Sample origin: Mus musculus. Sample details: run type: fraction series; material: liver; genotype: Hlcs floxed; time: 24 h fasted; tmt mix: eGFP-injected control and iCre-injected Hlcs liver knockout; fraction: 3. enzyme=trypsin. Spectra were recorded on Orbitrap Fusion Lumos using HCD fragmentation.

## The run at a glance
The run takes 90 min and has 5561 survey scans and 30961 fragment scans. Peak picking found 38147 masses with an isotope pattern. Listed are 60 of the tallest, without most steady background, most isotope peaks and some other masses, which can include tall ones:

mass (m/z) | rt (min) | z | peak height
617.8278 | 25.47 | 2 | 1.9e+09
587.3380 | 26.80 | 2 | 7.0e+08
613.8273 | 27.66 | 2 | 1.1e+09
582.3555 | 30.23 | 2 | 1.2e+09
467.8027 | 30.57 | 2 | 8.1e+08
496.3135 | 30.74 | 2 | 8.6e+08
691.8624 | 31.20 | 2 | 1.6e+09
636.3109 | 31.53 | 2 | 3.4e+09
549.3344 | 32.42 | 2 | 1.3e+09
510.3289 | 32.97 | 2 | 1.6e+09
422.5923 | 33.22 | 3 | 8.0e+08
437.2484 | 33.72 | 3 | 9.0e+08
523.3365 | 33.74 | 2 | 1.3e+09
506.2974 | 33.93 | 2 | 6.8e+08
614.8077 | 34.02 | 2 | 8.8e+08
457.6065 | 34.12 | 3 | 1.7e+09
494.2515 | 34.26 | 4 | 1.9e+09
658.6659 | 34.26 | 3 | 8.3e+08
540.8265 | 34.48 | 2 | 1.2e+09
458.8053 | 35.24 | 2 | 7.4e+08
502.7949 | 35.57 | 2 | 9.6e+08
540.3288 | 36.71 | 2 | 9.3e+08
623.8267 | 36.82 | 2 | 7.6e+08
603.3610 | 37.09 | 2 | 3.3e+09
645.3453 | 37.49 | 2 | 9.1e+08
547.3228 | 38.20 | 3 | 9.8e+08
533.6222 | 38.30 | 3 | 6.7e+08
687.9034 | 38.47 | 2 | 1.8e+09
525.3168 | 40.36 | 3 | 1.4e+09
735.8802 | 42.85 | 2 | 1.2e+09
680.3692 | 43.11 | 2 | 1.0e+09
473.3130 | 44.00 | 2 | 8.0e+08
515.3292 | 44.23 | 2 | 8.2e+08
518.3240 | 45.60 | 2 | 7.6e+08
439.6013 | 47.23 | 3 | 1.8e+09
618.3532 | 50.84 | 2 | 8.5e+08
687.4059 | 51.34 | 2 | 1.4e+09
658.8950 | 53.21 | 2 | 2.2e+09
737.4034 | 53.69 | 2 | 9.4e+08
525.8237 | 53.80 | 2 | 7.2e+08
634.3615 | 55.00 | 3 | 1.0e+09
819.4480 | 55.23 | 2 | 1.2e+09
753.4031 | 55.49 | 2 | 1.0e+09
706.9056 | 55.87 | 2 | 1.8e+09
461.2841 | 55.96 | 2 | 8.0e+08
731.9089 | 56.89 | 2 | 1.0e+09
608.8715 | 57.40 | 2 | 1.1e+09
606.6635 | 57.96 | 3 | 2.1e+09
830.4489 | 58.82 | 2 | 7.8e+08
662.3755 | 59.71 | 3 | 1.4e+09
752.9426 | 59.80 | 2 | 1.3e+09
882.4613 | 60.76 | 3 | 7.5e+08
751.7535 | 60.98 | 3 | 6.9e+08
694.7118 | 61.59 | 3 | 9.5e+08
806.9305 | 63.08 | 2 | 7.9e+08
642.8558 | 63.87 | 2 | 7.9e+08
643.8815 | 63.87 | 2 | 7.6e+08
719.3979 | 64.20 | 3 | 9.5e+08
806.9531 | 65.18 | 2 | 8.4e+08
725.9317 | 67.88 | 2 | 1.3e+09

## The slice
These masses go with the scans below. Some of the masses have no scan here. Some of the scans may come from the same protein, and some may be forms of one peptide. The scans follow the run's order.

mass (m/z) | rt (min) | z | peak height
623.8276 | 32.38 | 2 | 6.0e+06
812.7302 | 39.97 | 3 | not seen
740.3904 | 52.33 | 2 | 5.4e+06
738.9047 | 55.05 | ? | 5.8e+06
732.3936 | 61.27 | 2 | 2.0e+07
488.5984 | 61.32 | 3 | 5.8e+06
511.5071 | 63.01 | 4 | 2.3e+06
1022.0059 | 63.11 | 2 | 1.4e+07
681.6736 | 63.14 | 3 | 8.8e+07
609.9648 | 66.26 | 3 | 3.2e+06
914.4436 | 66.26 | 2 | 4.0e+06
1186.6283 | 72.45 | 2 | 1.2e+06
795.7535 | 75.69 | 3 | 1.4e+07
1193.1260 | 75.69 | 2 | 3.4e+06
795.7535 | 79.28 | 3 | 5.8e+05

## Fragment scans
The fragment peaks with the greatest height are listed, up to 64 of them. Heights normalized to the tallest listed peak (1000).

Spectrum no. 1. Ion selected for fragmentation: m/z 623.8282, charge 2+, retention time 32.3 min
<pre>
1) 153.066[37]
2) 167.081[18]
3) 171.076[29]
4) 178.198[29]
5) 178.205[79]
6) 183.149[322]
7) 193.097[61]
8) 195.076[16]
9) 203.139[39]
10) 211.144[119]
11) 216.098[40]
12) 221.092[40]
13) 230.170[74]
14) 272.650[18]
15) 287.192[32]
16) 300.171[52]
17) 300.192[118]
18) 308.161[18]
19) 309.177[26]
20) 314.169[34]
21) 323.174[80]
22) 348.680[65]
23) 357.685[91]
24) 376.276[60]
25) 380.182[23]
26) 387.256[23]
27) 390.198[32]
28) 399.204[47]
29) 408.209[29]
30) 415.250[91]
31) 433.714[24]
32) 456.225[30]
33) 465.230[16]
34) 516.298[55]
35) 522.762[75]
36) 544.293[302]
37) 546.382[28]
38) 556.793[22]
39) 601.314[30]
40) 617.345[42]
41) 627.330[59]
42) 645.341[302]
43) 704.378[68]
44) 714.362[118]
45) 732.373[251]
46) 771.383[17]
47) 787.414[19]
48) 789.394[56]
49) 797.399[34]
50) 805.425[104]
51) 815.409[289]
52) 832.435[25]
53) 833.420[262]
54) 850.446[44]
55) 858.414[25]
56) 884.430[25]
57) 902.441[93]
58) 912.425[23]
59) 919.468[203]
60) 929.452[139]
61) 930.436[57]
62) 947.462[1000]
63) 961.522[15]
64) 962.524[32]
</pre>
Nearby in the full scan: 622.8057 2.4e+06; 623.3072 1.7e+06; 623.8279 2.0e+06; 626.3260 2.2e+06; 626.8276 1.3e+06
Candidate: [+229.1629]-GQETSTNPIA, 0.99
Ions assigned:
<pre>
1) 153.066[37] [unassigned]
2) 167.081[18] [unassigned]
3) 171.076[29] [unassigned]
4) 178.198[29] [unassigned]
5) 178.205[79] [unassigned]
6) 183.149[322] [PI-CO internal]
7) 193.097[61] [unassigned]
8) 195.076[16] [unassigned]
9) 203.139[39] [y_2]
10) 211.144[119] [PI internal]
11) 216.098[40] [TN internal]
12) 221.092[40] [unassigned]
13) 230.170[74] [cleaved tag]
14) 272.650[18] [unassigned]
15) 287.192[32] [b_1]
16) 300.171[52] [unassigned]
17) 300.192[118] [y_3]
18) 308.161[18] [unassigned]
19) 309.177[26] [unassigned]
20) 314.169[34] [unassigned]
21) 323.174[80] [unassigned]
22) 348.680[65] [unassigned]
23) 357.685[91] [unassigned]
24) 376.276[60] [unassigned]
25) 380.182[23] [unassigned]
26) 387.256[23] [a_2]
27) 390.198[32] [unassigned]
28) 399.204[47] [unassigned]
29) 408.209[29] [unassigned]
30) 415.250[91] [b_2]
31) 433.714[24] [unassigned]
32) 456.225[30] [unassigned]
33) 465.230[16] [unassigned]
34) 516.298[55] [a_3]
35) 522.762[75] [unassigned]
36) 544.293[302] [b_3]
37) 546.382[28] [unassigned]
38) 556.793[22] [unassigned]
39) 601.314[30] [unassigned]
40) 617.345[42] [a_4]
41) 627.330[59] [b_4-H2O]
42) 645.341[302] [b_4]
43) 704.378[68] [a_5]
44) 714.362[118] [b_5-H2O]
45) 732.373[251] [b_5]
46) 771.383[17] [unassigned]
47) 787.414[19] [unassigned]
48) 789.394[56] [unassigned]
49) 797.399[34] [unassigned]
50) 805.425[104] [a_6]
51) 815.409[289] [b_6-H2O]
52) 832.435[25] [unassigned]
53) 833.420[262] [b_6]
54) 850.446[44] [unassigned]
55) 858.414[25] [unassigned]
56) 884.430[25] [unassigned]
57) 902.441[93] [unassigned]
58) 912.425[23] [unassigned]
59) 919.468[203] [a_7]
60) 929.452[139] [b_7-H2O]
61) 930.436[57] [b_7-NH3]
62) 947.462[1000] [b_7]
63) 961.522[15] [unassigned]
64) 962.524[32] [unassigned]
</pre>

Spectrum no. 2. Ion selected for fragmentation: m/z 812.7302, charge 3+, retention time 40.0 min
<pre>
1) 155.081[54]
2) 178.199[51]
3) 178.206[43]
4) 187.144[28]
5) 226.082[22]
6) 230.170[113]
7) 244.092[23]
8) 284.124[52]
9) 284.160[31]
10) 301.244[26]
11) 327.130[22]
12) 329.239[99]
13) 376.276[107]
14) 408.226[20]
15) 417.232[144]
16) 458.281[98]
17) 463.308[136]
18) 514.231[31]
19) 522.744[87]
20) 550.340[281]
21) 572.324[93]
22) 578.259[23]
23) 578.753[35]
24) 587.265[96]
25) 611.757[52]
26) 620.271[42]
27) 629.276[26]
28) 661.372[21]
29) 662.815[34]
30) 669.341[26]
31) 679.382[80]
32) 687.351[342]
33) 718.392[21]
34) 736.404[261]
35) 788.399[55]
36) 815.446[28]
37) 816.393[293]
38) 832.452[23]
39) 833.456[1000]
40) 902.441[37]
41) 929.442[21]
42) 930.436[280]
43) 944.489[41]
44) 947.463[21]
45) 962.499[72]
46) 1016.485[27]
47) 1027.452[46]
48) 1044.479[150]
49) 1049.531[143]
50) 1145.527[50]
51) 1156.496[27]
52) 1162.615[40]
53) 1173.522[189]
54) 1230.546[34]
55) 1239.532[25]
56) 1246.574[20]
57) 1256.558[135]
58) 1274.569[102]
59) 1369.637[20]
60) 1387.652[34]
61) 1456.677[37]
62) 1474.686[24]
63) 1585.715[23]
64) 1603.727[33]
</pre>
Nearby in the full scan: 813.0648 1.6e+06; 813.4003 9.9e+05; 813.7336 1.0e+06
Candidate: [+229.1629]-VENDENNETLSEPGESSK[+229.1629], 0.99
Ions assigned:
<pre>
1) 155.081[54] [PG internal]
2) 178.199[51] [unassigned]
3) 178.206[43] [unassigned]
4) 187.144[28] [unassigned]
5) 226.082[22] [EN-H2O internal]
6) 230.170[113] [cleaved tag]
7) 244.092[23] [EN internal]
8) 284.124[52] [EPG internal]
9) 284.160[31] [unassigned]
10) 301.244[26] [a_1]
11) 327.130[22] [unassigned]
12) 329.239[99] [b_1]
13) 376.276[107] [y_1]
14) 408.226[20] [y_6-H2O^2]
15) 417.232[144] [y_6^2]
16) 458.281[98] [b_2]
17) 463.308[136] [y_2]
18) 514.231[31] [unassigned]
19) 522.744[87] [unassigned]
20) 550.340[281] [y_3]
21) 572.324[93] [b_3]
22) 578.259[23] [unassigned]
23) 578.753[35] [unassigned]
24) 587.265[96] [unassigned]
25) 611.757[52] [unassigned]
26) 620.271[42] [unassigned]
27) 629.276[26] [unassigned]
28) 661.372[21] [y_4-H2O]
29) 662.815[34] [unassigned]
30) 669.341[26] [b_4-H2O]
31) 679.382[80] [y_4]
32) 687.351[342] [b_4]
33) 718.392[21] [y_5-H2O]
34) 736.404[261] [y_5]
35) 788.399[55] [a_5]
36) 815.446[28] [y_6-H2O]
37) 816.393[293] [b_5]
38) 832.452[23] [unassigned]
39) 833.456[1000] [y_6]
40) 902.441[37] [a_6]
41) 929.442[21] [unassigned]
42) 930.436[280] [b_6]
43) 944.489[41] [y_7-H2O]
44) 947.463[21] [unassigned]
45) 962.499[72] [y_7]
46) 1016.485[27] [a_7]
47) 1027.452[46] [b_7-NH3]
48) 1044.479[150] [b_7]
49) 1049.531[143] [y_8]
50) 1145.527[50] [a_8]
51) 1156.496[27] [b_8-NH3]
52) 1162.615[40] [y_9]
53) 1173.522[189] [b_8]
54) 1230.546[34] [unassigned]
55) 1239.532[25] [unassigned]
56) 1246.574[20] [a_9]
57) 1256.558[135] [b_9-H2O]
58) 1274.569[102] [b_9]
59) 1369.637[20] [b_10-H2O]
60) 1387.652[34] [b_10]
61) 1456.677[37] [b_11-H2O]
62) 1474.686[24] [b_11]
63) 1585.715[23] [b_12-H2O]
64) 1603.727[33] [b_12]
</pre>

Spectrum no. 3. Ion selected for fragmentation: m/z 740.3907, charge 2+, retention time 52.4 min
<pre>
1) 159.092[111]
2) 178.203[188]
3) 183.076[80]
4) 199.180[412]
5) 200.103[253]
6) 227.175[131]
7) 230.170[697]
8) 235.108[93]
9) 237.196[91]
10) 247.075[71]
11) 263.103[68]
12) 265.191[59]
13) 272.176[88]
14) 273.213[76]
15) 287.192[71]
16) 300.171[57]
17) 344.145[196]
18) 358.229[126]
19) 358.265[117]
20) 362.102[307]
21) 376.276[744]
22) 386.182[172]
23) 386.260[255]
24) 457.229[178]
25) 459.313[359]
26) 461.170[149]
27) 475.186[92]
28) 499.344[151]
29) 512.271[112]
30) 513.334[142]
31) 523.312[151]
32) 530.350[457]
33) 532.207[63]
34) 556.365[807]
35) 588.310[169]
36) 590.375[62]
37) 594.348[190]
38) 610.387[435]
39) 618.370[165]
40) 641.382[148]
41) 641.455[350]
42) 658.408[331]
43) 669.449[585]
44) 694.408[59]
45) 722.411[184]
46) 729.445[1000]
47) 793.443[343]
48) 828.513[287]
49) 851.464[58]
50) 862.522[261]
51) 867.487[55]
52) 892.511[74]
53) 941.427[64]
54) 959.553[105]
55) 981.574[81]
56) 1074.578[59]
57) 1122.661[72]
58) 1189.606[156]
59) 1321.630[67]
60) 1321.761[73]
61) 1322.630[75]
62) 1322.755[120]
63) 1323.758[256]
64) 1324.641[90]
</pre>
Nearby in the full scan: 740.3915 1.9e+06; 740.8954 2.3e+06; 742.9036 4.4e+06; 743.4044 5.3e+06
Candidate: LIDDMVAQAM[+15.9949]K[+229.1629], 0.99
Ions assigned:
<pre>
1) 159.092[111] [unassigned]
2) 178.203[188] [unassigned]
3) 183.076[80] [unassigned]
4) 199.180[412] [a_2]
5) 200.103[253] [unassigned]
6) 227.175[131] [b_2]
7) 230.170[697] [cleaved tag]
8) 235.108[93] [unassigned]
9) 237.196[91] [unassigned]
10) 247.075[71] [unassigned]
11) 263.103[68] [unassigned]
12) 265.191[59] [unassigned]
13) 272.176[88] [unassigned]
14) 273.213[76] [unassigned]
15) 287.192[71] [unassigned]
16) 300.171[57] [unassigned]
17) 344.145[196] [unassigned]
18) 358.229[126] [unassigned]
19) 358.265[117] [y_1-H2O]
20) 362.102[307] [unassigned]
21) 376.276[744] [y_1]
22) 386.182[172] [unassigned]
23) 386.260[255] [unassigned]
24) 457.229[178] [b_4]
25) 459.313[359] [y_2-CH4SO]
26) 461.170[149] [unassigned]
27) 475.186[92] [unassigned]
28) 499.344[151] [unassigned]
29) 512.271[112] [unassigned]
30) 513.334[142] [unassigned]
31) 523.312[151] [y_2]
32) 530.350[457] [y_3-CH4SO]
33) 532.207[63] [unassigned]
34) 556.365[807] [unassigned]
35) 588.310[169] [unassigned]
36) 590.375[62] [unassigned]
37) 594.348[190] [y_3]
38) 610.387[435] [unassigned]
39) 618.370[165] [unassigned]
40) 641.382[148] [unassigned]
41) 641.455[350] [unassigned]
42) 658.408[331] [y_4-CH4SO]
43) 669.449[585] [unassigned]
44) 694.408[59] [unassigned]
45) 722.411[184] [y_4]
46) 729.445[1000] [y_5-CH4SO]
47) 793.443[343] [y_5]
48) 828.513[287] [y_6-CH4SO]
49) 851.464[58] [unassigned]
50) 862.522[261] [unassigned]
51) 867.487[55] [unassigned]
52) 892.511[74] [y_6]
53) 941.427[64] [unassigned]
54) 959.553[105] [y_7-CH4SO]
55) 981.574[81] [unassigned]
56) 1074.578[59] [y_8-CH4SO]
57) 1122.661[72] [unassigned]
58) 1189.606[156] [y_9-CH4SO]
59) 1321.630[67] [unassigned]
60) 1321.761[73] [unassigned]
61) 1322.630[75] [unassigned]
62) 1322.755[120] [unassigned]
63) 1323.758[256] [unassigned]
64) 1324.641[90] [unassigned]
</pre>

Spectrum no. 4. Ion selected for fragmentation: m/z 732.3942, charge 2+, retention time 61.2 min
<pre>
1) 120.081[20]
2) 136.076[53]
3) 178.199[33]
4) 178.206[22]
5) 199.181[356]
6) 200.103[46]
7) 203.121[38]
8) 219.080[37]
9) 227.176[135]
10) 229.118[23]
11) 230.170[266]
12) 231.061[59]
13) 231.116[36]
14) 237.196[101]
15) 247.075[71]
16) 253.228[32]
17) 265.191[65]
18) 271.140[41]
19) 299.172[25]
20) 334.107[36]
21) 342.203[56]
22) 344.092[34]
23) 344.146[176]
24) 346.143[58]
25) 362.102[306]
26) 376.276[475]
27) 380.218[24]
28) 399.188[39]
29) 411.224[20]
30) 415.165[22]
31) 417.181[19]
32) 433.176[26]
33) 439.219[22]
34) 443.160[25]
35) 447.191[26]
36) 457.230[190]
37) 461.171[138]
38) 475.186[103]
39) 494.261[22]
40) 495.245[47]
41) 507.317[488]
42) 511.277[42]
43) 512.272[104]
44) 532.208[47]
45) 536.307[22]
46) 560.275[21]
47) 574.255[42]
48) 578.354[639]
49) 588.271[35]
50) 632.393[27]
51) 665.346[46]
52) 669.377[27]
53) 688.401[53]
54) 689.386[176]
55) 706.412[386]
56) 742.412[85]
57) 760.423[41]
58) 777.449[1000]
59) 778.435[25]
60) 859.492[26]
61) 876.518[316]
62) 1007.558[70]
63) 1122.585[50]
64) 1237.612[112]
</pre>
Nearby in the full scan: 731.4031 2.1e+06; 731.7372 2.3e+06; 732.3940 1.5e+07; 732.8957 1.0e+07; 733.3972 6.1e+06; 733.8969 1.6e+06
Relative to scan 3, this peptide measures about 15.99 Da lighter. Shared peaks include scan 3's b_2, b_4 and y_1. Moved by the same mass: scan 3's y_2 to 507.317, y_3 to 578.354, y_4 to 706.412, y_5 to 777.449, y_6 to 876.518.
Candidate: LIDDMVAQAMK[+229.1629], 0.99
Ions assigned:
<pre>
1) 120.081[20] [unassigned]
2) 136.076[53] [unassigned]
3) 178.199[33] [unassigned]
4) 178.206[22] [unassigned]
5) 199.181[356] [a_2]
6) 200.103[46] [AQ internal]
7) 203.121[38] [MV-CO internal]
8) 219.080[37] [DM-CO internal]
9) 227.176[135] [b_2]
10) 229.118[23] [ID internal]
11) 230.170[266] [cleaved tag]
12) 231.061[59] [DD internal]
13) 231.116[36] [MV internal]
14) 237.196[101] [unassigned]
15) 247.075[71] [DM internal]
16) 253.228[32] [unassigned]
17) 265.191[65] [unassigned]
18) 271.140[41] [AQA internal]
19) 299.172[25] [VAQ internal]
20) 334.107[36] [unassigned]
21) 342.203[56] [b_3]
22) 344.092[34] [unassigned]
23) 344.146[176] [IDD internal]
24) 346.143[58] [DMV internal]
25) 362.102[306] [DDM internal]
26) 376.276[475] [y_1]
27) 380.218[24] [unassigned]
28) 399.188[39] [unassigned]
29) 411.224[20] [unassigned]
30) 415.165[22] [unassigned]
31) 417.181[19] [DMVA internal]
32) 433.176[26] [unassigned]
33) 439.219[22] [b_4-H2O]
34) 443.160[25] [unassigned]
35) 447.191[26] [unassigned]
36) 457.230[190] [b_4]
37) 461.171[138] [DDMV internal]
38) 475.186[103] [IDDM internal]
39) 494.261[22] [unassigned]
40) 495.245[47] [unassigned]
41) 507.317[488] [y_2]
42) 511.277[42] [unassigned]
43) 512.272[104] [unassigned]
44) 532.208[47] [unassigned]
45) 536.307[22] [unassigned]
46) 560.275[21] [a_5]
47) 574.255[42] [unassigned]
48) 578.354[639] [y_3]
49) 588.271[35] [b_5]
50) 632.393[27] [unassigned]
51) 665.346[46] [unassigned]
52) 669.377[27] [unassigned]
53) 688.401[53] [y_4-H2O]
54) 689.386[176] [y_4-NH3]
55) 706.412[386] [y_4]
56) 742.412[85] [unassigned]
57) 760.423[41] [y_5-NH3]
58) 777.449[1000] [y_5]
59) 778.435[25] [unassigned]
60) 859.492[26] [y_6-NH3]
61) 876.518[316] [y_6]
62) 1007.558[70] [y_7]
63) 1122.585[50] [y_8]
64) 1237.612[112] [y_9]
</pre>

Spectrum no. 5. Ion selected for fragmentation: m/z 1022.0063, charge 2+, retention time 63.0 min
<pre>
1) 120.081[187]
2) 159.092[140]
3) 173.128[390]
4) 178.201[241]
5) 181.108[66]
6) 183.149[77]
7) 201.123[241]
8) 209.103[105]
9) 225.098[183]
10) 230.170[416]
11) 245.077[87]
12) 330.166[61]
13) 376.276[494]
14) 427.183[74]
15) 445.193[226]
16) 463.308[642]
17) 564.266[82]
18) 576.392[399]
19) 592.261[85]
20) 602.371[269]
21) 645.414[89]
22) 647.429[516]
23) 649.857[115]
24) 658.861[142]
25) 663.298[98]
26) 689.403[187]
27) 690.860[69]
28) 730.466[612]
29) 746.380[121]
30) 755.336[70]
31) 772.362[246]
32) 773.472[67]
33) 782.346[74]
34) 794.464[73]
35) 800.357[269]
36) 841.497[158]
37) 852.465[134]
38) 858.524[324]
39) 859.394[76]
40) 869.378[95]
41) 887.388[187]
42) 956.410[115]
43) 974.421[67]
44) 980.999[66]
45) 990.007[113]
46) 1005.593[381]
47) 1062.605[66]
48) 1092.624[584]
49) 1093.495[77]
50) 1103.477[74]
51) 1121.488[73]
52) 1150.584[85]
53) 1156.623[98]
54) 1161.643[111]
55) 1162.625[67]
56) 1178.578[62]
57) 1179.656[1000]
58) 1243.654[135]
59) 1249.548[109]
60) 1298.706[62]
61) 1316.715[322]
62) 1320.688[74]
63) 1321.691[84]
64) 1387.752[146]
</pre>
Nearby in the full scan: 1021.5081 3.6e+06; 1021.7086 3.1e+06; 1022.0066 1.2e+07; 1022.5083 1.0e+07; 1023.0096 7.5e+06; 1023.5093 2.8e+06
Candidate: SIEDFAHSSFQM[+15.9949]ALSK[+229.1629], 0.99
Ions assigned:
<pre>
1) 120.081[187] [imm F]
2) 159.092[140] [unassigned]
3) 173.128[390] [a_2]
4) 178.201[241] [unassigned]
5) 181.108[66] [unassigned]
6) 183.149[77] [unassigned]
7) 201.123[241] [b_2]
8) 209.103[105] [unassigned]
9) 225.098[183] [unassigned]
10) 230.170[416] [cleaved tag]
11) 245.077[87] [unassigned]
12) 330.166[61] [b_3]
13) 376.276[494] [y_1]
14) 427.183[74] [b_4-H2O]
15) 445.193[226] [b_4]
16) 463.308[642] [y_2]
17) 564.266[82] [a_5]
18) 576.392[399] [y_3]
19) 592.261[85] [b_5]
20) 602.371[269] [unassigned]
21) 645.414[89] [unassigned]
22) 647.429[516] [y_4]
23) 649.857[115] [unassigned]
24) 658.861[142] [y_10-CH4SO^2]
25) 663.298[98] [b_6]
26) 689.403[187] [unassigned]
27) 690.860[69] [y_10^2]
28) 730.466[612] [y_5-CH4SO]
29) 746.380[121] [unassigned]
30) 755.336[70] [unassigned]
31) 772.362[246] [a_7]
32) 773.472[67] [unassigned]
33) 782.346[74] [b_7-H2O]
34) 794.464[73] [y_5]
35) 800.357[269] [b_7]
36) 841.497[158] [unassigned]
37) 852.465[134] [unassigned]
38) 858.524[324] [y_6-CH4SO]
39) 859.394[76] [a_8]
40) 869.378[95] [b_8-H2O]
41) 887.388[187] [b_8]
42) 956.410[115] [b_9-H2O]
43) 974.421[67] [b_9]
44) 980.999[66] [unassigned]
45) 990.007[113] [prec-CH4SO^2]
46) 1005.593[381] [y_7-CH4SO]
47) 1062.605[66] [unassigned]
48) 1092.624[584] [y_8-CH4SO]
49) 1093.495[77] [a_10]
50) 1103.477[74] [b_10-H2O]
51) 1121.488[73] [b_10]
52) 1150.584[85] [unassigned]
53) 1156.623[98] [y_8]
54) 1161.643[111] [unassigned]
55) 1162.625[67] [unassigned]
56) 1178.578[62] [unassigned]
57) 1179.656[1000] [y_9-CH4SO]
58) 1243.654[135] [y_9]
59) 1249.548[109] [b_11]
60) 1298.706[62] [unassigned]
61) 1316.715[322] [y_10-CH4SO]
62) 1320.688[74] [unassigned]
63) 1321.691[84] [unassigned]
64) 1387.752[146] [y_11-CH4SO]
</pre>

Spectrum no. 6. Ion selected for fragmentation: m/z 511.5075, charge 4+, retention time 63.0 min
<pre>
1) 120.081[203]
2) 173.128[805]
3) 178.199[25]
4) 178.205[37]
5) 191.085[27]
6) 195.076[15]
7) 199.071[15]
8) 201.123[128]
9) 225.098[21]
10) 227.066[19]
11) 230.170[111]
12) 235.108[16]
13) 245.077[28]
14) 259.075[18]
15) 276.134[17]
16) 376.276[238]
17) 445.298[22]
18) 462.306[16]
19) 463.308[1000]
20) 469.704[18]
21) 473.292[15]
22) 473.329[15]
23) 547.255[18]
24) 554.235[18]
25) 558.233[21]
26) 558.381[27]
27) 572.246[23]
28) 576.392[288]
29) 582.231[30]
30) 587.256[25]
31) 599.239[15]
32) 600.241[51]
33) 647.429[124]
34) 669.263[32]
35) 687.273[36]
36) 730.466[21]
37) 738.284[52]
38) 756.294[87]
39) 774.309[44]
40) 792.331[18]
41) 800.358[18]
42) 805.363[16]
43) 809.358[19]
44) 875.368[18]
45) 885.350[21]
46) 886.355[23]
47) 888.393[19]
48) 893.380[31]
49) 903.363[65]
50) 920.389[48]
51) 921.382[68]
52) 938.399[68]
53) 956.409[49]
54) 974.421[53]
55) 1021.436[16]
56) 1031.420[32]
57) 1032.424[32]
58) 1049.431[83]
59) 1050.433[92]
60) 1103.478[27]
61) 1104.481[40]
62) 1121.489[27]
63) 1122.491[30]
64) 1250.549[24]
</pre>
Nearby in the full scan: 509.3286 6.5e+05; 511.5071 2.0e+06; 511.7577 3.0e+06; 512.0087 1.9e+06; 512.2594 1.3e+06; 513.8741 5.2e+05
Same neutral mass as scan 5, in a different charge state and at about the same time. The peaks in common include that scan's b_2, b_7, b_9, b_10, y_1, y_2, y_3 and y_4.
Candidate: SIEDFAHSSFQM[+15.9949]ALSK[+229.1629], 0.99
Ions assigned:
<pre>
1) 120.081[203] [imm F]
2) 173.128[805] [a_2]
3) 178.199[25] [unassigned]
4) 178.205[37] [unassigned]
5) 191.085[27] [unassigned]
6) 195.076[15] [unassigned]
7) 199.071[15] [unassigned]
8) 201.123[128] [b_2]
9) 225.098[21] [HS internal]
10) 227.066[19] [ED-H2O internal]
11) 230.170[111] [cleaved tag]
12) 235.108[16] [SF internal]
13) 245.077[28] [ED internal]
14) 259.075[18] [unassigned]
15) 276.134[17] [FQ internal]
16) 376.276[238] [y_1]
17) 445.298[22] [y_2-H2O]
18) 462.306[16] [unassigned]
19) 463.308[1000] [y_2]
20) 469.704[18] [unassigned]
21) 473.292[15] [unassigned]
22) 473.329[15] [unassigned]
23) 547.255[18] [unassigned]
24) 554.235[18] [unassigned]
25) 558.233[21] [unassigned]
26) 558.381[27] [y_3-H2O]
27) 572.246[23] [unassigned]
28) 576.392[288] [y_3]
29) 582.231[30] [unassigned]
30) 587.256[25] [unassigned]
31) 599.239[15] [unassigned]
32) 600.241[51] [unassigned]
33) 647.429[124] [y_4]
34) 669.263[32] [unassigned]
35) 687.273[36] [unassigned]
36) 730.466[21] [y_5-CH4SO]
37) 738.284[52] [unassigned]
38) 756.294[87] [unassigned]
39) 774.309[44] [unassigned]
40) 792.331[18] [unassigned]
41) 800.358[18] [b_7]
42) 805.363[16] [unassigned]
43) 809.358[19] [unassigned]
44) 875.368[18] [unassigned]
45) 885.350[21] [unassigned]
46) 886.355[23] [unassigned]
47) 888.393[19] [unassigned]
48) 893.380[31] [unassigned]
49) 903.363[65] [unassigned]
50) 920.389[48] [unassigned]
51) 921.382[68] [unassigned]
52) 938.399[68] [unassigned]
53) 956.409[49] [b_9-H2O]
54) 974.421[53] [b_9]
55) 1021.436[16] [unassigned]
56) 1031.420[32] [unassigned]
57) 1032.424[32] [unassigned]
58) 1049.431[83] [unassigned]
59) 1050.433[92] [unassigned]
60) 1103.478[27] [b_10-H2O]
61) 1104.481[40] [unassigned]
62) 1121.489[27] [b_10]
63) 1122.491[30] [b_10 M+1]
64) 1250.549[24] [unassigned]
</pre>

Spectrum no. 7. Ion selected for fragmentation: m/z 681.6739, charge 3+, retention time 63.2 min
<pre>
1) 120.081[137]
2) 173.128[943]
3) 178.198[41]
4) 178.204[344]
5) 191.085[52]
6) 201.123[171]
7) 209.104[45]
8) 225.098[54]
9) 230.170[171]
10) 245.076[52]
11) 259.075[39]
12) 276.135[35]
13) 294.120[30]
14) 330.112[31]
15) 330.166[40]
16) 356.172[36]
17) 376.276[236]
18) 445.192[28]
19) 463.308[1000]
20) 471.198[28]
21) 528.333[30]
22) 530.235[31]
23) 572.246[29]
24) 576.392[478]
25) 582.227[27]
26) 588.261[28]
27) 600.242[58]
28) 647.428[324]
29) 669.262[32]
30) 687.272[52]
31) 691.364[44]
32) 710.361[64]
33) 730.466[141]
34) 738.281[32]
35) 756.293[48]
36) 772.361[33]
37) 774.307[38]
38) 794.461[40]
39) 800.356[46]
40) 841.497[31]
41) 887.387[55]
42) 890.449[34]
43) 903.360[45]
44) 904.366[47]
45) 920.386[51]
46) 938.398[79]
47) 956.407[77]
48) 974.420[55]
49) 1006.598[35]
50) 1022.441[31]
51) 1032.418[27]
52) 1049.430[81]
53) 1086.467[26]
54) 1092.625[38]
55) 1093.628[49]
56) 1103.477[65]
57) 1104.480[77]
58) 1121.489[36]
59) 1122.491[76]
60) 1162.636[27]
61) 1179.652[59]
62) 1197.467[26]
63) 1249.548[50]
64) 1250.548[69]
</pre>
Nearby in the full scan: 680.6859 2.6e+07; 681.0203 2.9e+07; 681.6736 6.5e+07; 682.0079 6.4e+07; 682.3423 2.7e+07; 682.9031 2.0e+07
The same neutral mass as scan 6, at another charge and at about the same time. Recurring here: scan 6's b_2, b_7, b_9, b_10, y_1, y_2, y_3 and y_4.
Candidate: SIEDFAHSSFQM[+15.9949]ALSK[+229.1629], 0.99
Ions assigned:
<pre>
1) 120.081[137] [imm F]
2) 173.128[943] [a_2]
3) 178.198[41] [unassigned]
4) 178.204[344] [unassigned]
5) 191.085[52] [unassigned]
6) 201.123[171] [b_2]
7) 209.104[45] [AH internal]
8) 225.098[54] [HS internal]
9) 230.170[171] [cleaved tag]
10) 245.076[52] [ED internal]
11) 259.075[39] [unassigned]
12) 276.135[35] [FQ internal]
13) 294.120[30] [unassigned]
14) 330.112[31] [unassigned]
15) 330.166[40] [b_3]
16) 356.172[36] [FAH internal]
17) 376.276[236] [y_1]
18) 445.192[28] [b_4]
19) 463.308[1000] [y_2]
20) 471.198[28] [DFAH internal]
21) 528.333[30] [unassigned]
22) 530.235[31] [unassigned]
23) 572.246[29] [unassigned]
24) 576.392[478] [y_3]
25) 582.227[27] [unassigned]
26) 588.261[28] [unassigned]
27) 600.242[58] [unassigned]
28) 647.428[324] [y_4]
29) 669.262[32] [unassigned]
30) 687.272[52] [unassigned]
31) 691.364[44] [unassigned]
32) 710.361[64] [unassigned]
33) 730.466[141] [y_5-CH4SO]
34) 738.281[32] [unassigned]
35) 756.293[48] [unassigned]
36) 772.361[33] [a_7]
37) 774.307[38] [unassigned]
38) 794.461[40] [y_5]
39) 800.356[46] [b_7]
40) 841.497[31] [unassigned]
41) 887.387[55] [b_8]
42) 890.449[34] [unassigned]
43) 903.360[45] [unassigned]
44) 904.366[47] [unassigned]
45) 920.386[51] [unassigned]
46) 938.398[79] [unassigned]
47) 956.407[77] [b_9-H2O]
48) 974.420[55] [b_9]
49) 1006.598[35] [unassigned]
50) 1022.441[31] [unassigned]
51) 1032.418[27] [unassigned]
52) 1049.430[81] [unassigned]
53) 1086.467[26] [unassigned]
54) 1092.625[38] [y_8-CH4SO]
55) 1093.628[49] [y_8-CH4SO M+1]
56) 1103.477[65] [b_10-H2O]
57) 1104.480[77] [b_10-H2O M+1]
58) 1121.489[36] [b_10]
59) 1122.491[76] [unassigned]
60) 1162.636[27] [unassigned]
61) 1179.652[59] [y_9-CH4SO]
62) 1197.467[26] [unassigned]
63) 1249.548[50] [b_11]
64) 1250.548[69] [b_11 M+1]
</pre>

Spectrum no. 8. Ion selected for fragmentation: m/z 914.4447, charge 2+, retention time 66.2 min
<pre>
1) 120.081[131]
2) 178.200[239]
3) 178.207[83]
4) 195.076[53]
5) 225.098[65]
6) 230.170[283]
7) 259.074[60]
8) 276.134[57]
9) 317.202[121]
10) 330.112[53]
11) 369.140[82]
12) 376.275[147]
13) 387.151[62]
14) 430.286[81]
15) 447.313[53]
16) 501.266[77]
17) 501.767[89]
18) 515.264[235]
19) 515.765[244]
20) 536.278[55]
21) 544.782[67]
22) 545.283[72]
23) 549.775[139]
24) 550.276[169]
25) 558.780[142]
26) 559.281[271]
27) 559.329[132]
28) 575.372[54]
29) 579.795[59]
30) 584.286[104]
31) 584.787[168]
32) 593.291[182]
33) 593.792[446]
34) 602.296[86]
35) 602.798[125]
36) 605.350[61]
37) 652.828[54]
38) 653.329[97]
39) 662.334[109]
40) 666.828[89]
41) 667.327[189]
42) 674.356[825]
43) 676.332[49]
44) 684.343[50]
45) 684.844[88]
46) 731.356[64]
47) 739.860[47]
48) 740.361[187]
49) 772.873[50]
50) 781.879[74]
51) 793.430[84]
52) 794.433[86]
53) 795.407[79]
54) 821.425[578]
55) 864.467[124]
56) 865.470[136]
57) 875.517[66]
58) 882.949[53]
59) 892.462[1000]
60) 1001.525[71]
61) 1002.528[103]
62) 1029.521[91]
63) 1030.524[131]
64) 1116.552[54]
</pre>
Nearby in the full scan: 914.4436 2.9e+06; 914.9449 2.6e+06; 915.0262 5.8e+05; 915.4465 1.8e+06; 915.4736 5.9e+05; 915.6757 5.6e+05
Candidate: [+229.1629]-SIEDFAHSSFQM[+15.9949]AL, 0.99
Ions assigned:
<pre>
1) 120.081[131] [imm F]
2) 178.200[239] [unassigned]
3) 178.207[83] [unassigned]
4) 195.076[53] [unassigned]
5) 225.098[65] [HS internal]
6) 230.170[283] [cleaved tag]
7) 259.074[60] [unassigned]
8) 276.134[57] [FQ internal]
9) 317.202[121] [b_1]
10) 330.112[53] [unassigned]
11) 369.140[82] [unassigned]
12) 376.275[147] [unassigned]
13) 387.151[62] [unassigned]
14) 430.286[81] [b_2]
15) 447.313[53] [unassigned]
16) 501.266[77] [unassigned]
17) 501.767[89] [unassigned]
18) 515.264[235] [b_7^2]
19) 515.765[244] [b_7^2 M+1]
20) 536.278[55] [unassigned]
21) 544.782[67] [unassigned]
22) 545.283[72] [unassigned]
23) 549.775[139] [b_8-H2O^2]
24) 550.276[169] [b_8-H2O^2 M+1]
25) 558.780[142] [b_8^2]
26) 559.281[271] [unassigned]
27) 559.329[132] [b_3]
28) 575.372[54] [unassigned]
29) 579.795[59] [unassigned]
30) 584.286[104] [unassigned]
31) 584.787[168] [unassigned]
32) 593.291[182] [b_9-H2O^2]
33) 593.792[446] [unassigned]
34) 602.296[86] [b_9^2]
35) 602.798[125] [b_9^2 M+1]
36) 605.350[61] [unassigned]
37) 652.828[54] [unassigned]
38) 653.329[97] [unassigned]
39) 662.334[109] [unassigned]
40) 666.828[89] [b_10-H2O^2]
41) 667.327[189] [unassigned]
42) 674.356[825] [b_4]
43) 676.332[49] [unassigned]
44) 684.343[50] [unassigned]
45) 684.844[88] [unassigned]
46) 731.356[64] [unassigned]
47) 739.860[47] [b_11^2]
48) 740.361[187] [unassigned]
49) 772.873[50] [unassigned]
50) 781.879[74] [unassigned]
51) 793.430[84] [a_5]
52) 794.433[86] [a_5 M+1]
53) 795.407[79] [unassigned]
54) 821.425[578] [b_5]
55) 864.467[124] [a_6]
56) 865.470[136] [a_6 M+1]
57) 875.517[66] [unassigned]
58) 882.949[53] [unassigned]
59) 892.462[1000] [b_6]
60) 1001.525[71] [a_7]
61) 1002.528[103] [unassigned]
62) 1029.521[91] [b_7]
63) 1030.524[131] [unassigned]
64) 1116.552[54] [b_8]
</pre>

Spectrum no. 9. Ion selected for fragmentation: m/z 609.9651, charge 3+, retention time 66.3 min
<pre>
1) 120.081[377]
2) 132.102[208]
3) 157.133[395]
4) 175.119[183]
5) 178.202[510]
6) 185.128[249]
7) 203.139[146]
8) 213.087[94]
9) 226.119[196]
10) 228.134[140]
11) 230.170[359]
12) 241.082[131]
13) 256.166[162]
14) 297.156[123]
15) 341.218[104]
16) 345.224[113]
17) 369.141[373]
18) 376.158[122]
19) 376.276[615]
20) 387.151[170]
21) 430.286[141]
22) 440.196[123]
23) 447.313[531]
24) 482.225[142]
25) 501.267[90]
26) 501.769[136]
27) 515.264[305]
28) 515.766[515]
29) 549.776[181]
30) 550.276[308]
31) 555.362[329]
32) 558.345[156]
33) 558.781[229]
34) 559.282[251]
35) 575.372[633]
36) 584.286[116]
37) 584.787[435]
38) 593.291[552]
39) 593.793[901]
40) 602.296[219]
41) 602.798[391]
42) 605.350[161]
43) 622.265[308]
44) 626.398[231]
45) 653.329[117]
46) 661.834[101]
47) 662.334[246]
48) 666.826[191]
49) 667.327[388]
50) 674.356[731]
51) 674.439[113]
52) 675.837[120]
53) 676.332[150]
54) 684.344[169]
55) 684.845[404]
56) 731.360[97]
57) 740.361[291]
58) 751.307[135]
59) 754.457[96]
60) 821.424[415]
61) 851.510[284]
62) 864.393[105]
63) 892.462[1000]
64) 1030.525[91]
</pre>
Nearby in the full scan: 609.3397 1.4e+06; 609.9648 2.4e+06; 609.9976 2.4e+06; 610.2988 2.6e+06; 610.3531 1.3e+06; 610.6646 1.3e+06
The same neutral mass as scan 8, in a different charge state and at about the same time. Shared peaks include scan 8's b_2, b_4, b_5, b_6, b_7^2, b_8^2 and b_9^2.
Candidate: [+229.1629]-SIEDFAHSSFQM[+15.9949]AL, 0.99
Ions assigned:
<pre>
1) 120.081[377] [imm F]
2) 132.102[208] [y_1]
3) 157.133[395] [unassigned]
4) 175.119[183] [unassigned]
5) 178.202[510] [unassigned]
6) 185.128[249] [y_2-H2O]
7) 203.139[146] [y_2]
8) 213.087[94] [unassigned]
9) 226.119[196] [unassigned]
10) 228.134[140] [unassigned]
11) 230.170[359] [cleaved tag]
12) 241.082[131] [unassigned]
13) 256.166[162] [unassigned]
14) 297.156[123] [unassigned]
15) 341.218[104] [unassigned]
16) 345.224[113] [unassigned]
17) 369.141[373] [unassigned]
18) 376.158[122] [unassigned]
19) 376.276[615] [unassigned]
20) 387.151[170] [unassigned]
21) 430.286[141] [b_2]
22) 440.196[123] [unassigned]
23) 447.313[531] [unassigned]
24) 482.225[142] [unassigned]
25) 501.267[90] [unassigned]
26) 501.769[136] [unassigned]
27) 515.264[305] [b_7^2]
28) 515.766[515] [unassigned]
29) 549.776[181] [b_8-H2O^2]
30) 550.276[308] [unassigned]
31) 555.362[329] [unassigned]
32) 558.345[156] [unassigned]
33) 558.781[229] [b_8^2]
34) 559.282[251] [b_8^2 M+1]
35) 575.372[633] [unassigned]
36) 584.286[116] [unassigned]
37) 584.787[435] [unassigned]
38) 593.291[552] [b_9-H2O^2]
39) 593.793[901] [unassigned]
40) 602.296[219] [b_9^2]
41) 602.798[391] [unassigned]
42) 605.350[161] [unassigned]
43) 622.265[308] [unassigned]
44) 626.398[231] [unassigned]
45) 653.329[117] [unassigned]
46) 661.834[101] [unassigned]
47) 662.334[246] [unassigned]
48) 666.826[191] [b_10-H2O^2]
49) 667.327[388] [unassigned]
50) 674.356[731] [b_4]
51) 674.439[113] [unassigned]
52) 675.837[120] [unassigned]
53) 676.332[150] [unassigned]
54) 684.344[169] [unassigned]
55) 684.845[404] [unassigned]
56) 731.360[97] [unassigned]
57) 740.361[291] [unassigned]
58) 751.307[135] [unassigned]
59) 754.457[96] [unassigned]
60) 821.424[415] [b_5]
61) 851.510[284] [unassigned]
62) 864.393[105] [unassigned]
63) 892.462[1000] [b_6]
64) 1030.525[91] [unassigned]
</pre>

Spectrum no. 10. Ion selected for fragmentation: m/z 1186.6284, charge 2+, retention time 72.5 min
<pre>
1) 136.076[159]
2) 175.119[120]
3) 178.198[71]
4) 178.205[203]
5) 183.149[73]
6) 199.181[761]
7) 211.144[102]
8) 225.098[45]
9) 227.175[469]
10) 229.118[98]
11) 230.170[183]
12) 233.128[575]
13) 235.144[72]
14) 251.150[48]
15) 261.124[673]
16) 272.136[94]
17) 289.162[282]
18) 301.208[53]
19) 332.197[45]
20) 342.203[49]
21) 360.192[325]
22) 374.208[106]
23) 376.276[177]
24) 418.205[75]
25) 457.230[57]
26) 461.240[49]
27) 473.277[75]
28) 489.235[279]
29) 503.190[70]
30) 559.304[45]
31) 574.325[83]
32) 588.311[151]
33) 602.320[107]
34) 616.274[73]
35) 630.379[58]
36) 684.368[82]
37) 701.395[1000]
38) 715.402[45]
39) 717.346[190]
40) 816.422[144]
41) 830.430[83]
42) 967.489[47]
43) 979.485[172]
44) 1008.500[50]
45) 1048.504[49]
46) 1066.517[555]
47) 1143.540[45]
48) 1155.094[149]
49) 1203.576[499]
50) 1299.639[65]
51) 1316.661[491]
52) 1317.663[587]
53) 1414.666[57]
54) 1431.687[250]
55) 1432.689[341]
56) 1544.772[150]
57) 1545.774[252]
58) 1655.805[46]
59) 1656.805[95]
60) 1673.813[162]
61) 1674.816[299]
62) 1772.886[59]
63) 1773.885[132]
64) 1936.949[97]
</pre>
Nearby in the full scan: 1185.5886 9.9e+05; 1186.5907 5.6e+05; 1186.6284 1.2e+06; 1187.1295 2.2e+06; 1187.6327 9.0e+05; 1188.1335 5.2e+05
Candidate: LILPYVELDLHSYDLGIENR, 0.99
Ions assigned:
<pre>
1) 136.076[159] [imm Y]
2) 175.119[120] [y_1]
3) 178.198[71] [unassigned]
4) 178.205[203] [unassigned]
5) 183.149[73] [LP-CO internal]
6) 199.181[761] [a_2]
7) 211.144[102] [LP internal]
8) 225.098[45] [HS internal]
9) 227.175[469] [b_2]
10) 229.118[98] [VE internal]
11) 230.170[183] [unassigned]
12) 233.128[575] [PY-CO internal]
13) 235.144[72] [unassigned]
14) 251.150[48] [LH internal]
15) 261.124[673] [PY internal]
16) 272.136[94] [y_2-NH3]
17) 289.162[282] [y_2]
18) 301.208[53] [unassigned]
19) 332.197[45] [unassigned]
20) 342.203[49] [VEL internal]
21) 360.192[325] [PYV internal]
22) 374.208[106] [LPY internal]
23) 376.276[177] [unassigned]
24) 418.205[75] [y_3]
25) 457.230[57] [VELD internal]
26) 461.240[49] [unassigned]
27) 473.277[75] [LPYV internal]
28) 489.235[279] [PYVE internal]
29) 503.190[70] [HSYD internal]
30) 559.304[45] [unassigned]
31) 574.325[83] [unassigned]
32) 588.311[151] [y_5]
33) 602.320[107] [PYVEL internal]
34) 616.274[73] [unassigned]
35) 630.379[58] [unassigned]
36) 684.368[82] [y_6-NH3]
37) 701.395[1000] [y_6]
38) 715.402[45] [unassigned]
39) 717.346[190] [PYVELD internal]
40) 816.422[144] [y_7]
41) 830.430[83] [unassigned]
42) 967.489[47] [unassigned]
43) 979.485[172] [y_8]
44) 1008.500[50] [unassigned]
45) 1048.504[49] [y_9-H2O]
46) 1066.517[555] [y_9]
47) 1143.540[45] [unassigned]
48) 1155.094[149] [unassigned]
49) 1203.576[499] [y_10]
50) 1299.639[65] [y_11-NH3]
51) 1316.661[491] [y_11]
52) 1317.663[587] [y_11 M+1]
53) 1414.666[57] [y_12-NH3]
54) 1431.687[250] [y_12]
55) 1432.689[341] [y_12 M+1]
56) 1544.772[150] [y_13]
57) 1545.774[252] [y_13 M+1]
58) 1655.805[46] [y_14-H2O]
59) 1656.805[95] [unassigned]
60) 1673.813[162] [y_14]
61) 1674.816[299] [y_14 M+1]
62) 1772.886[59] [y_15]
63) 1773.885[132] [unassigned]
64) 1936.949[97] [unassigned]
</pre>

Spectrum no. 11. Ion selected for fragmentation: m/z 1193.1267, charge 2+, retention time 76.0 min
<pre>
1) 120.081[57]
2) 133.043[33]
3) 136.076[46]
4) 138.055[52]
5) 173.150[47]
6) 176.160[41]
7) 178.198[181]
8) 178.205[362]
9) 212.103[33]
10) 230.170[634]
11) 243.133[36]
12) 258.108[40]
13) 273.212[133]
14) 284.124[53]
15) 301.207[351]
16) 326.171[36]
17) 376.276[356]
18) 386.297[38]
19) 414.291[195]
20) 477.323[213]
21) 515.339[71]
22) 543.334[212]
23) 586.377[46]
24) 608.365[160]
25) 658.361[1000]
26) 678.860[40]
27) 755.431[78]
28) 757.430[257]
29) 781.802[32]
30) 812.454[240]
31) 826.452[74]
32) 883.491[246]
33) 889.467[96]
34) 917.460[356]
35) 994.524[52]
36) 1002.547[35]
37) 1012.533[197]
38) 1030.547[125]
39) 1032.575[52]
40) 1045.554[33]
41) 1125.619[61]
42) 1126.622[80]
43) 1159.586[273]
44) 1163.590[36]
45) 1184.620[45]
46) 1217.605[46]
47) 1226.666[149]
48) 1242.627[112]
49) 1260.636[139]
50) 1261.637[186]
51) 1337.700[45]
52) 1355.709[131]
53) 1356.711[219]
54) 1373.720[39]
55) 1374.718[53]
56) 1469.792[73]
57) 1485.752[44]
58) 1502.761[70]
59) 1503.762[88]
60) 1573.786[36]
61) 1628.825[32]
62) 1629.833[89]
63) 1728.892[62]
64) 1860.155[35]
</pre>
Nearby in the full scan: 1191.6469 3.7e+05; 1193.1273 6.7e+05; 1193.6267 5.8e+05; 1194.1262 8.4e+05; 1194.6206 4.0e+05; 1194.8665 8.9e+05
Candidate: [+229.1629]-ALEDVC[+57.0215]IETIEAGFMTK[+229.1629], 0.99
Ions assigned:
<pre>
1) 120.081[57] [imm F]
2) 133.043[33] [imm C(cam)]
3) 136.076[46] [unassigned]
4) 138.055[52] [unassigned]
5) 173.150[47] [unassigned]
6) 176.160[41] [unassigned]
7) 178.198[181] [unassigned]
8) 178.205[362] [unassigned]
9) 212.103[33] [unassigned]
10) 230.170[634] [cleaved tag]
11) 243.133[36] [LE internal]
12) 258.108[40] [EAG internal]
13) 273.212[133] [a_1]
14) 284.124[53] [unassigned]
15) 301.207[351] [b_1]
16) 326.171[36] [unassigned]
17) 376.276[356] [y_1]
18) 386.297[38] [a_2]
19) 414.291[195] [b_2]
20) 477.323[213] [y_2]
21) 515.339[71] [a_3]
22) 543.334[212] [b_3]
23) 586.377[46] [unassigned]
24) 608.365[160] [y_3]
25) 658.361[1000] [b_4]
26) 678.860[40] [unassigned]
27) 755.431[78] [y_4]
28) 757.430[257] [b_5]
29) 781.802[32] [unassigned]
30) 812.454[240] [y_5]
31) 826.452[74] [unassigned]
32) 883.491[246] [y_6]
33) 889.467[96] [a_6]
34) 917.460[356] [b_6]
35) 994.524[52] [y_7-H2O]
36) 1002.547[35] [a_7]
37) 1012.533[197] [y_7]
38) 1030.547[125] [b_7]
39) 1032.575[52] [unassigned]
40) 1045.554[33] [unassigned]
41) 1125.619[61] [y_8]
42) 1126.622[80] [y_8 M+1]
43) 1159.586[273] [b_8]
44) 1163.590[36] [unassigned]
45) 1184.620[45] [prec-NH3^2]
46) 1217.605[46] [unassigned]
47) 1226.666[149] [y_9]
48) 1242.627[112] [b_9-H2O]
49) 1260.636[139] [b_9]
50) 1261.637[186] [b_9 M+1]
51) 1337.700[45] [y_10-H2O]
52) 1355.709[131] [y_10]
53) 1356.711[219] [unassigned]
54) 1373.720[39] [b_10]
55) 1374.718[53] [b_10 M+1]
56) 1469.792[73] [unassigned]
57) 1485.752[44] [unassigned]
58) 1502.761[70] [b_11]
59) 1503.762[88] [b_11 M+1]
60) 1573.786[36] [b_12]
61) 1628.825[32] [y_12]
62) 1629.833[89] [unassigned]
63) 1728.892[62] [unassigned]
64) 1860.155[35] [unassigned]
</pre>

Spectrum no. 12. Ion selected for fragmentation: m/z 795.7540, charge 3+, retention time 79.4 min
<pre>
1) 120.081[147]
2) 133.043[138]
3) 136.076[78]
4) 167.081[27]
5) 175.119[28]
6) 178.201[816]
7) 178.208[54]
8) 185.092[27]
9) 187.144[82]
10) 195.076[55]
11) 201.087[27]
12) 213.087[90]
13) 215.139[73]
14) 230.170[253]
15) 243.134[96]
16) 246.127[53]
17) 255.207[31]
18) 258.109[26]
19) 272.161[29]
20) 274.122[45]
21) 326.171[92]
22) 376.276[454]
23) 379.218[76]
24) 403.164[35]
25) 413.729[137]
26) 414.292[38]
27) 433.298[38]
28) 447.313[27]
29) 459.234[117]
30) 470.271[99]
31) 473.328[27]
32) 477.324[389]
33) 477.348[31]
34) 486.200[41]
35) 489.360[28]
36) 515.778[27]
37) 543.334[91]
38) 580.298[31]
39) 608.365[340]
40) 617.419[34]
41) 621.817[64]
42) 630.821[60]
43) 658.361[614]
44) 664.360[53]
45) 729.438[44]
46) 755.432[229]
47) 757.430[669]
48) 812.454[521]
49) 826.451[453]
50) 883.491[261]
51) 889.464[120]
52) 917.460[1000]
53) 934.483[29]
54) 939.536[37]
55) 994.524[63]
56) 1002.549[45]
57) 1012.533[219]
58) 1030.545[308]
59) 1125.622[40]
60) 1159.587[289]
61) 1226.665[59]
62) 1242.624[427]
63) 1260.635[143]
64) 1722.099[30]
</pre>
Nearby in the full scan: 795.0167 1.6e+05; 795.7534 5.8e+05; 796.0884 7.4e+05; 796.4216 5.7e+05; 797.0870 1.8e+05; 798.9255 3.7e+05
The same neutral mass as scan 11, in a different charge state, but 3 min later. Shared peaks include that scan's y_2, y_3, y_4, y_5, y_6, y_7, y_8 and y_9.
Candidate: [+229.1629]-ALEDVC[+57.0215]IETIEAGFMTK[+229.1629], 0.99
Ions assigned:
<pre>
1) 120.081[147] [imm F]
2) 133.043[138] [imm C(cam)]
3) 136.076[78] [unassigned]
4) 167.081[27] [unassigned]
5) 175.119[28] [unassigned]
6) 178.201[816] [unassigned]
7) 178.208[54] [unassigned]
8) 185.092[27] [unassigned]
9) 187.144[82] [TI-CO internal]
10) 195.076[55] [unassigned]
11) 201.087[27] [EA internal]
12) 213.087[90] [unassigned]
13) 215.139[73] [TI internal]
14) 230.170[253] [cleaved tag]
15) 243.134[96] [LE internal]
16) 246.127[53] [C[+57.0215]I-CO internal]
17) 255.207[31] [unassigned]
18) 258.109[26] [EAG internal]
19) 272.161[29] [unassigned]
20) 274.122[45] [C[+57.0215]I internal]
21) 326.171[92] [unassigned]
22) 376.276[454] [y_1]
23) 379.218[76] [unassigned]
24) 403.164[35] [C[+57.0215]IE internal]
25) 413.729[137] [unassigned]
26) 414.292[38] [b_2]
27) 433.298[38] [unassigned]
28) 447.313[27] [unassigned]
29) 459.234[117] [unassigned]
30) 470.271[99] [unassigned]
31) 473.328[27] [unassigned]
32) 477.324[389] [y_2]
33) 477.348[31] [unassigned]
34) 486.200[41] [unassigned]
35) 489.360[28] [unassigned]
36) 515.778[27] [unassigned]
37) 543.334[91] [b_3]
38) 580.298[31] [unassigned]
39) 608.365[340] [y_3]
40) 617.419[34] [unassigned]
41) 621.817[64] [unassigned]
42) 630.821[60] [unassigned]
43) 658.361[614] [b_4]
44) 664.360[53] [unassigned]
45) 729.438[44] [a_5]
46) 755.432[229] [y_4]
47) 757.430[669] [b_5]
48) 812.454[521] [y_5]
49) 826.451[453] [unassigned]
50) 883.491[261] [y_6]
51) 889.464[120] [a_6]
52) 917.460[1000] [b_6]
53) 934.483[29] [unassigned]
54) 939.536[37] [unassigned]
55) 994.524[63] [y_7-H2O]
56) 1002.549[45] [a_7]
57) 1012.533[219] [y_7]
58) 1030.545[308] [b_7]
59) 1125.622[40] [y_8]
60) 1159.587[289] [b_8]
61) 1226.665[59] [y_9]
62) 1242.624[427] [b_9-H2O]
63) 1260.635[143] [b_9]
64) 1722.099[30] [unassigned]
</pre>

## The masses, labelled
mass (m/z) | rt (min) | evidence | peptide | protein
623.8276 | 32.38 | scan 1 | [+229.1629]-GQETSTNPIA | Idh1
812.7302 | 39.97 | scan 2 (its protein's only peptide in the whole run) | [+229.1629]-VENDENNETLSEPGESSK[+229.1629] | Sfr1 (rests on one peptide)
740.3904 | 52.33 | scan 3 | LIDDMVAQAM[+15.9949]K[+229.1629] | Idh1
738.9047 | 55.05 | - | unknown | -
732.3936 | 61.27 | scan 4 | LIDDMVAQAMK[+229.1629] | Idh1
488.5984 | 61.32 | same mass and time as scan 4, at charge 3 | LIDDMVAQAMK[+229.1629] | Idh1
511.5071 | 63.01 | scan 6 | SIEDFAHSSFQM[+15.9949]ALSK[+229.1629] | Idh1
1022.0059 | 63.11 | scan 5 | SIEDFAHSSFQM[+15.9949]ALSK[+229.1629] | Idh1
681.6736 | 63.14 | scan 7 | SIEDFAHSSFQM[+15.9949]ALSK[+229.1629] | Idh1
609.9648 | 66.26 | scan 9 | [+229.1629]-SIEDFAHSSFQM[+15.9949]AL | Idh1
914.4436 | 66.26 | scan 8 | [+229.1629]-SIEDFAHSSFQM[+15.9949]AL | Idh1
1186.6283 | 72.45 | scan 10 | LILPYVELDLHSYDLGIENR | Idh1
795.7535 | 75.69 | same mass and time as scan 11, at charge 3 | [+229.1629]-ALEDVC[+57.0215]IETIEAGFMTK[+229.1629] | Idh1
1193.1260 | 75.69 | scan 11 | [+229.1629]-ALEDVC[+57.0215]IETIEAGFMTK[+229.1629] | Idh1
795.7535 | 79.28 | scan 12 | [+229.1629]-ALEDVC[+57.0215]IETIEAGFMTK[+229.1629] | Idh1

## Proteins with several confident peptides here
- Scans 1, 3, 4, 5, 6, 7, 8, 9, 10, 11 and 12: 6 peptides of Isocitrate dehydrogenase [NADP] cytoplasmic (Idh1, O88844). These scans cover residues 30-49, 188-203, 250-260, 322-331 and 358-374 of its 414 residues.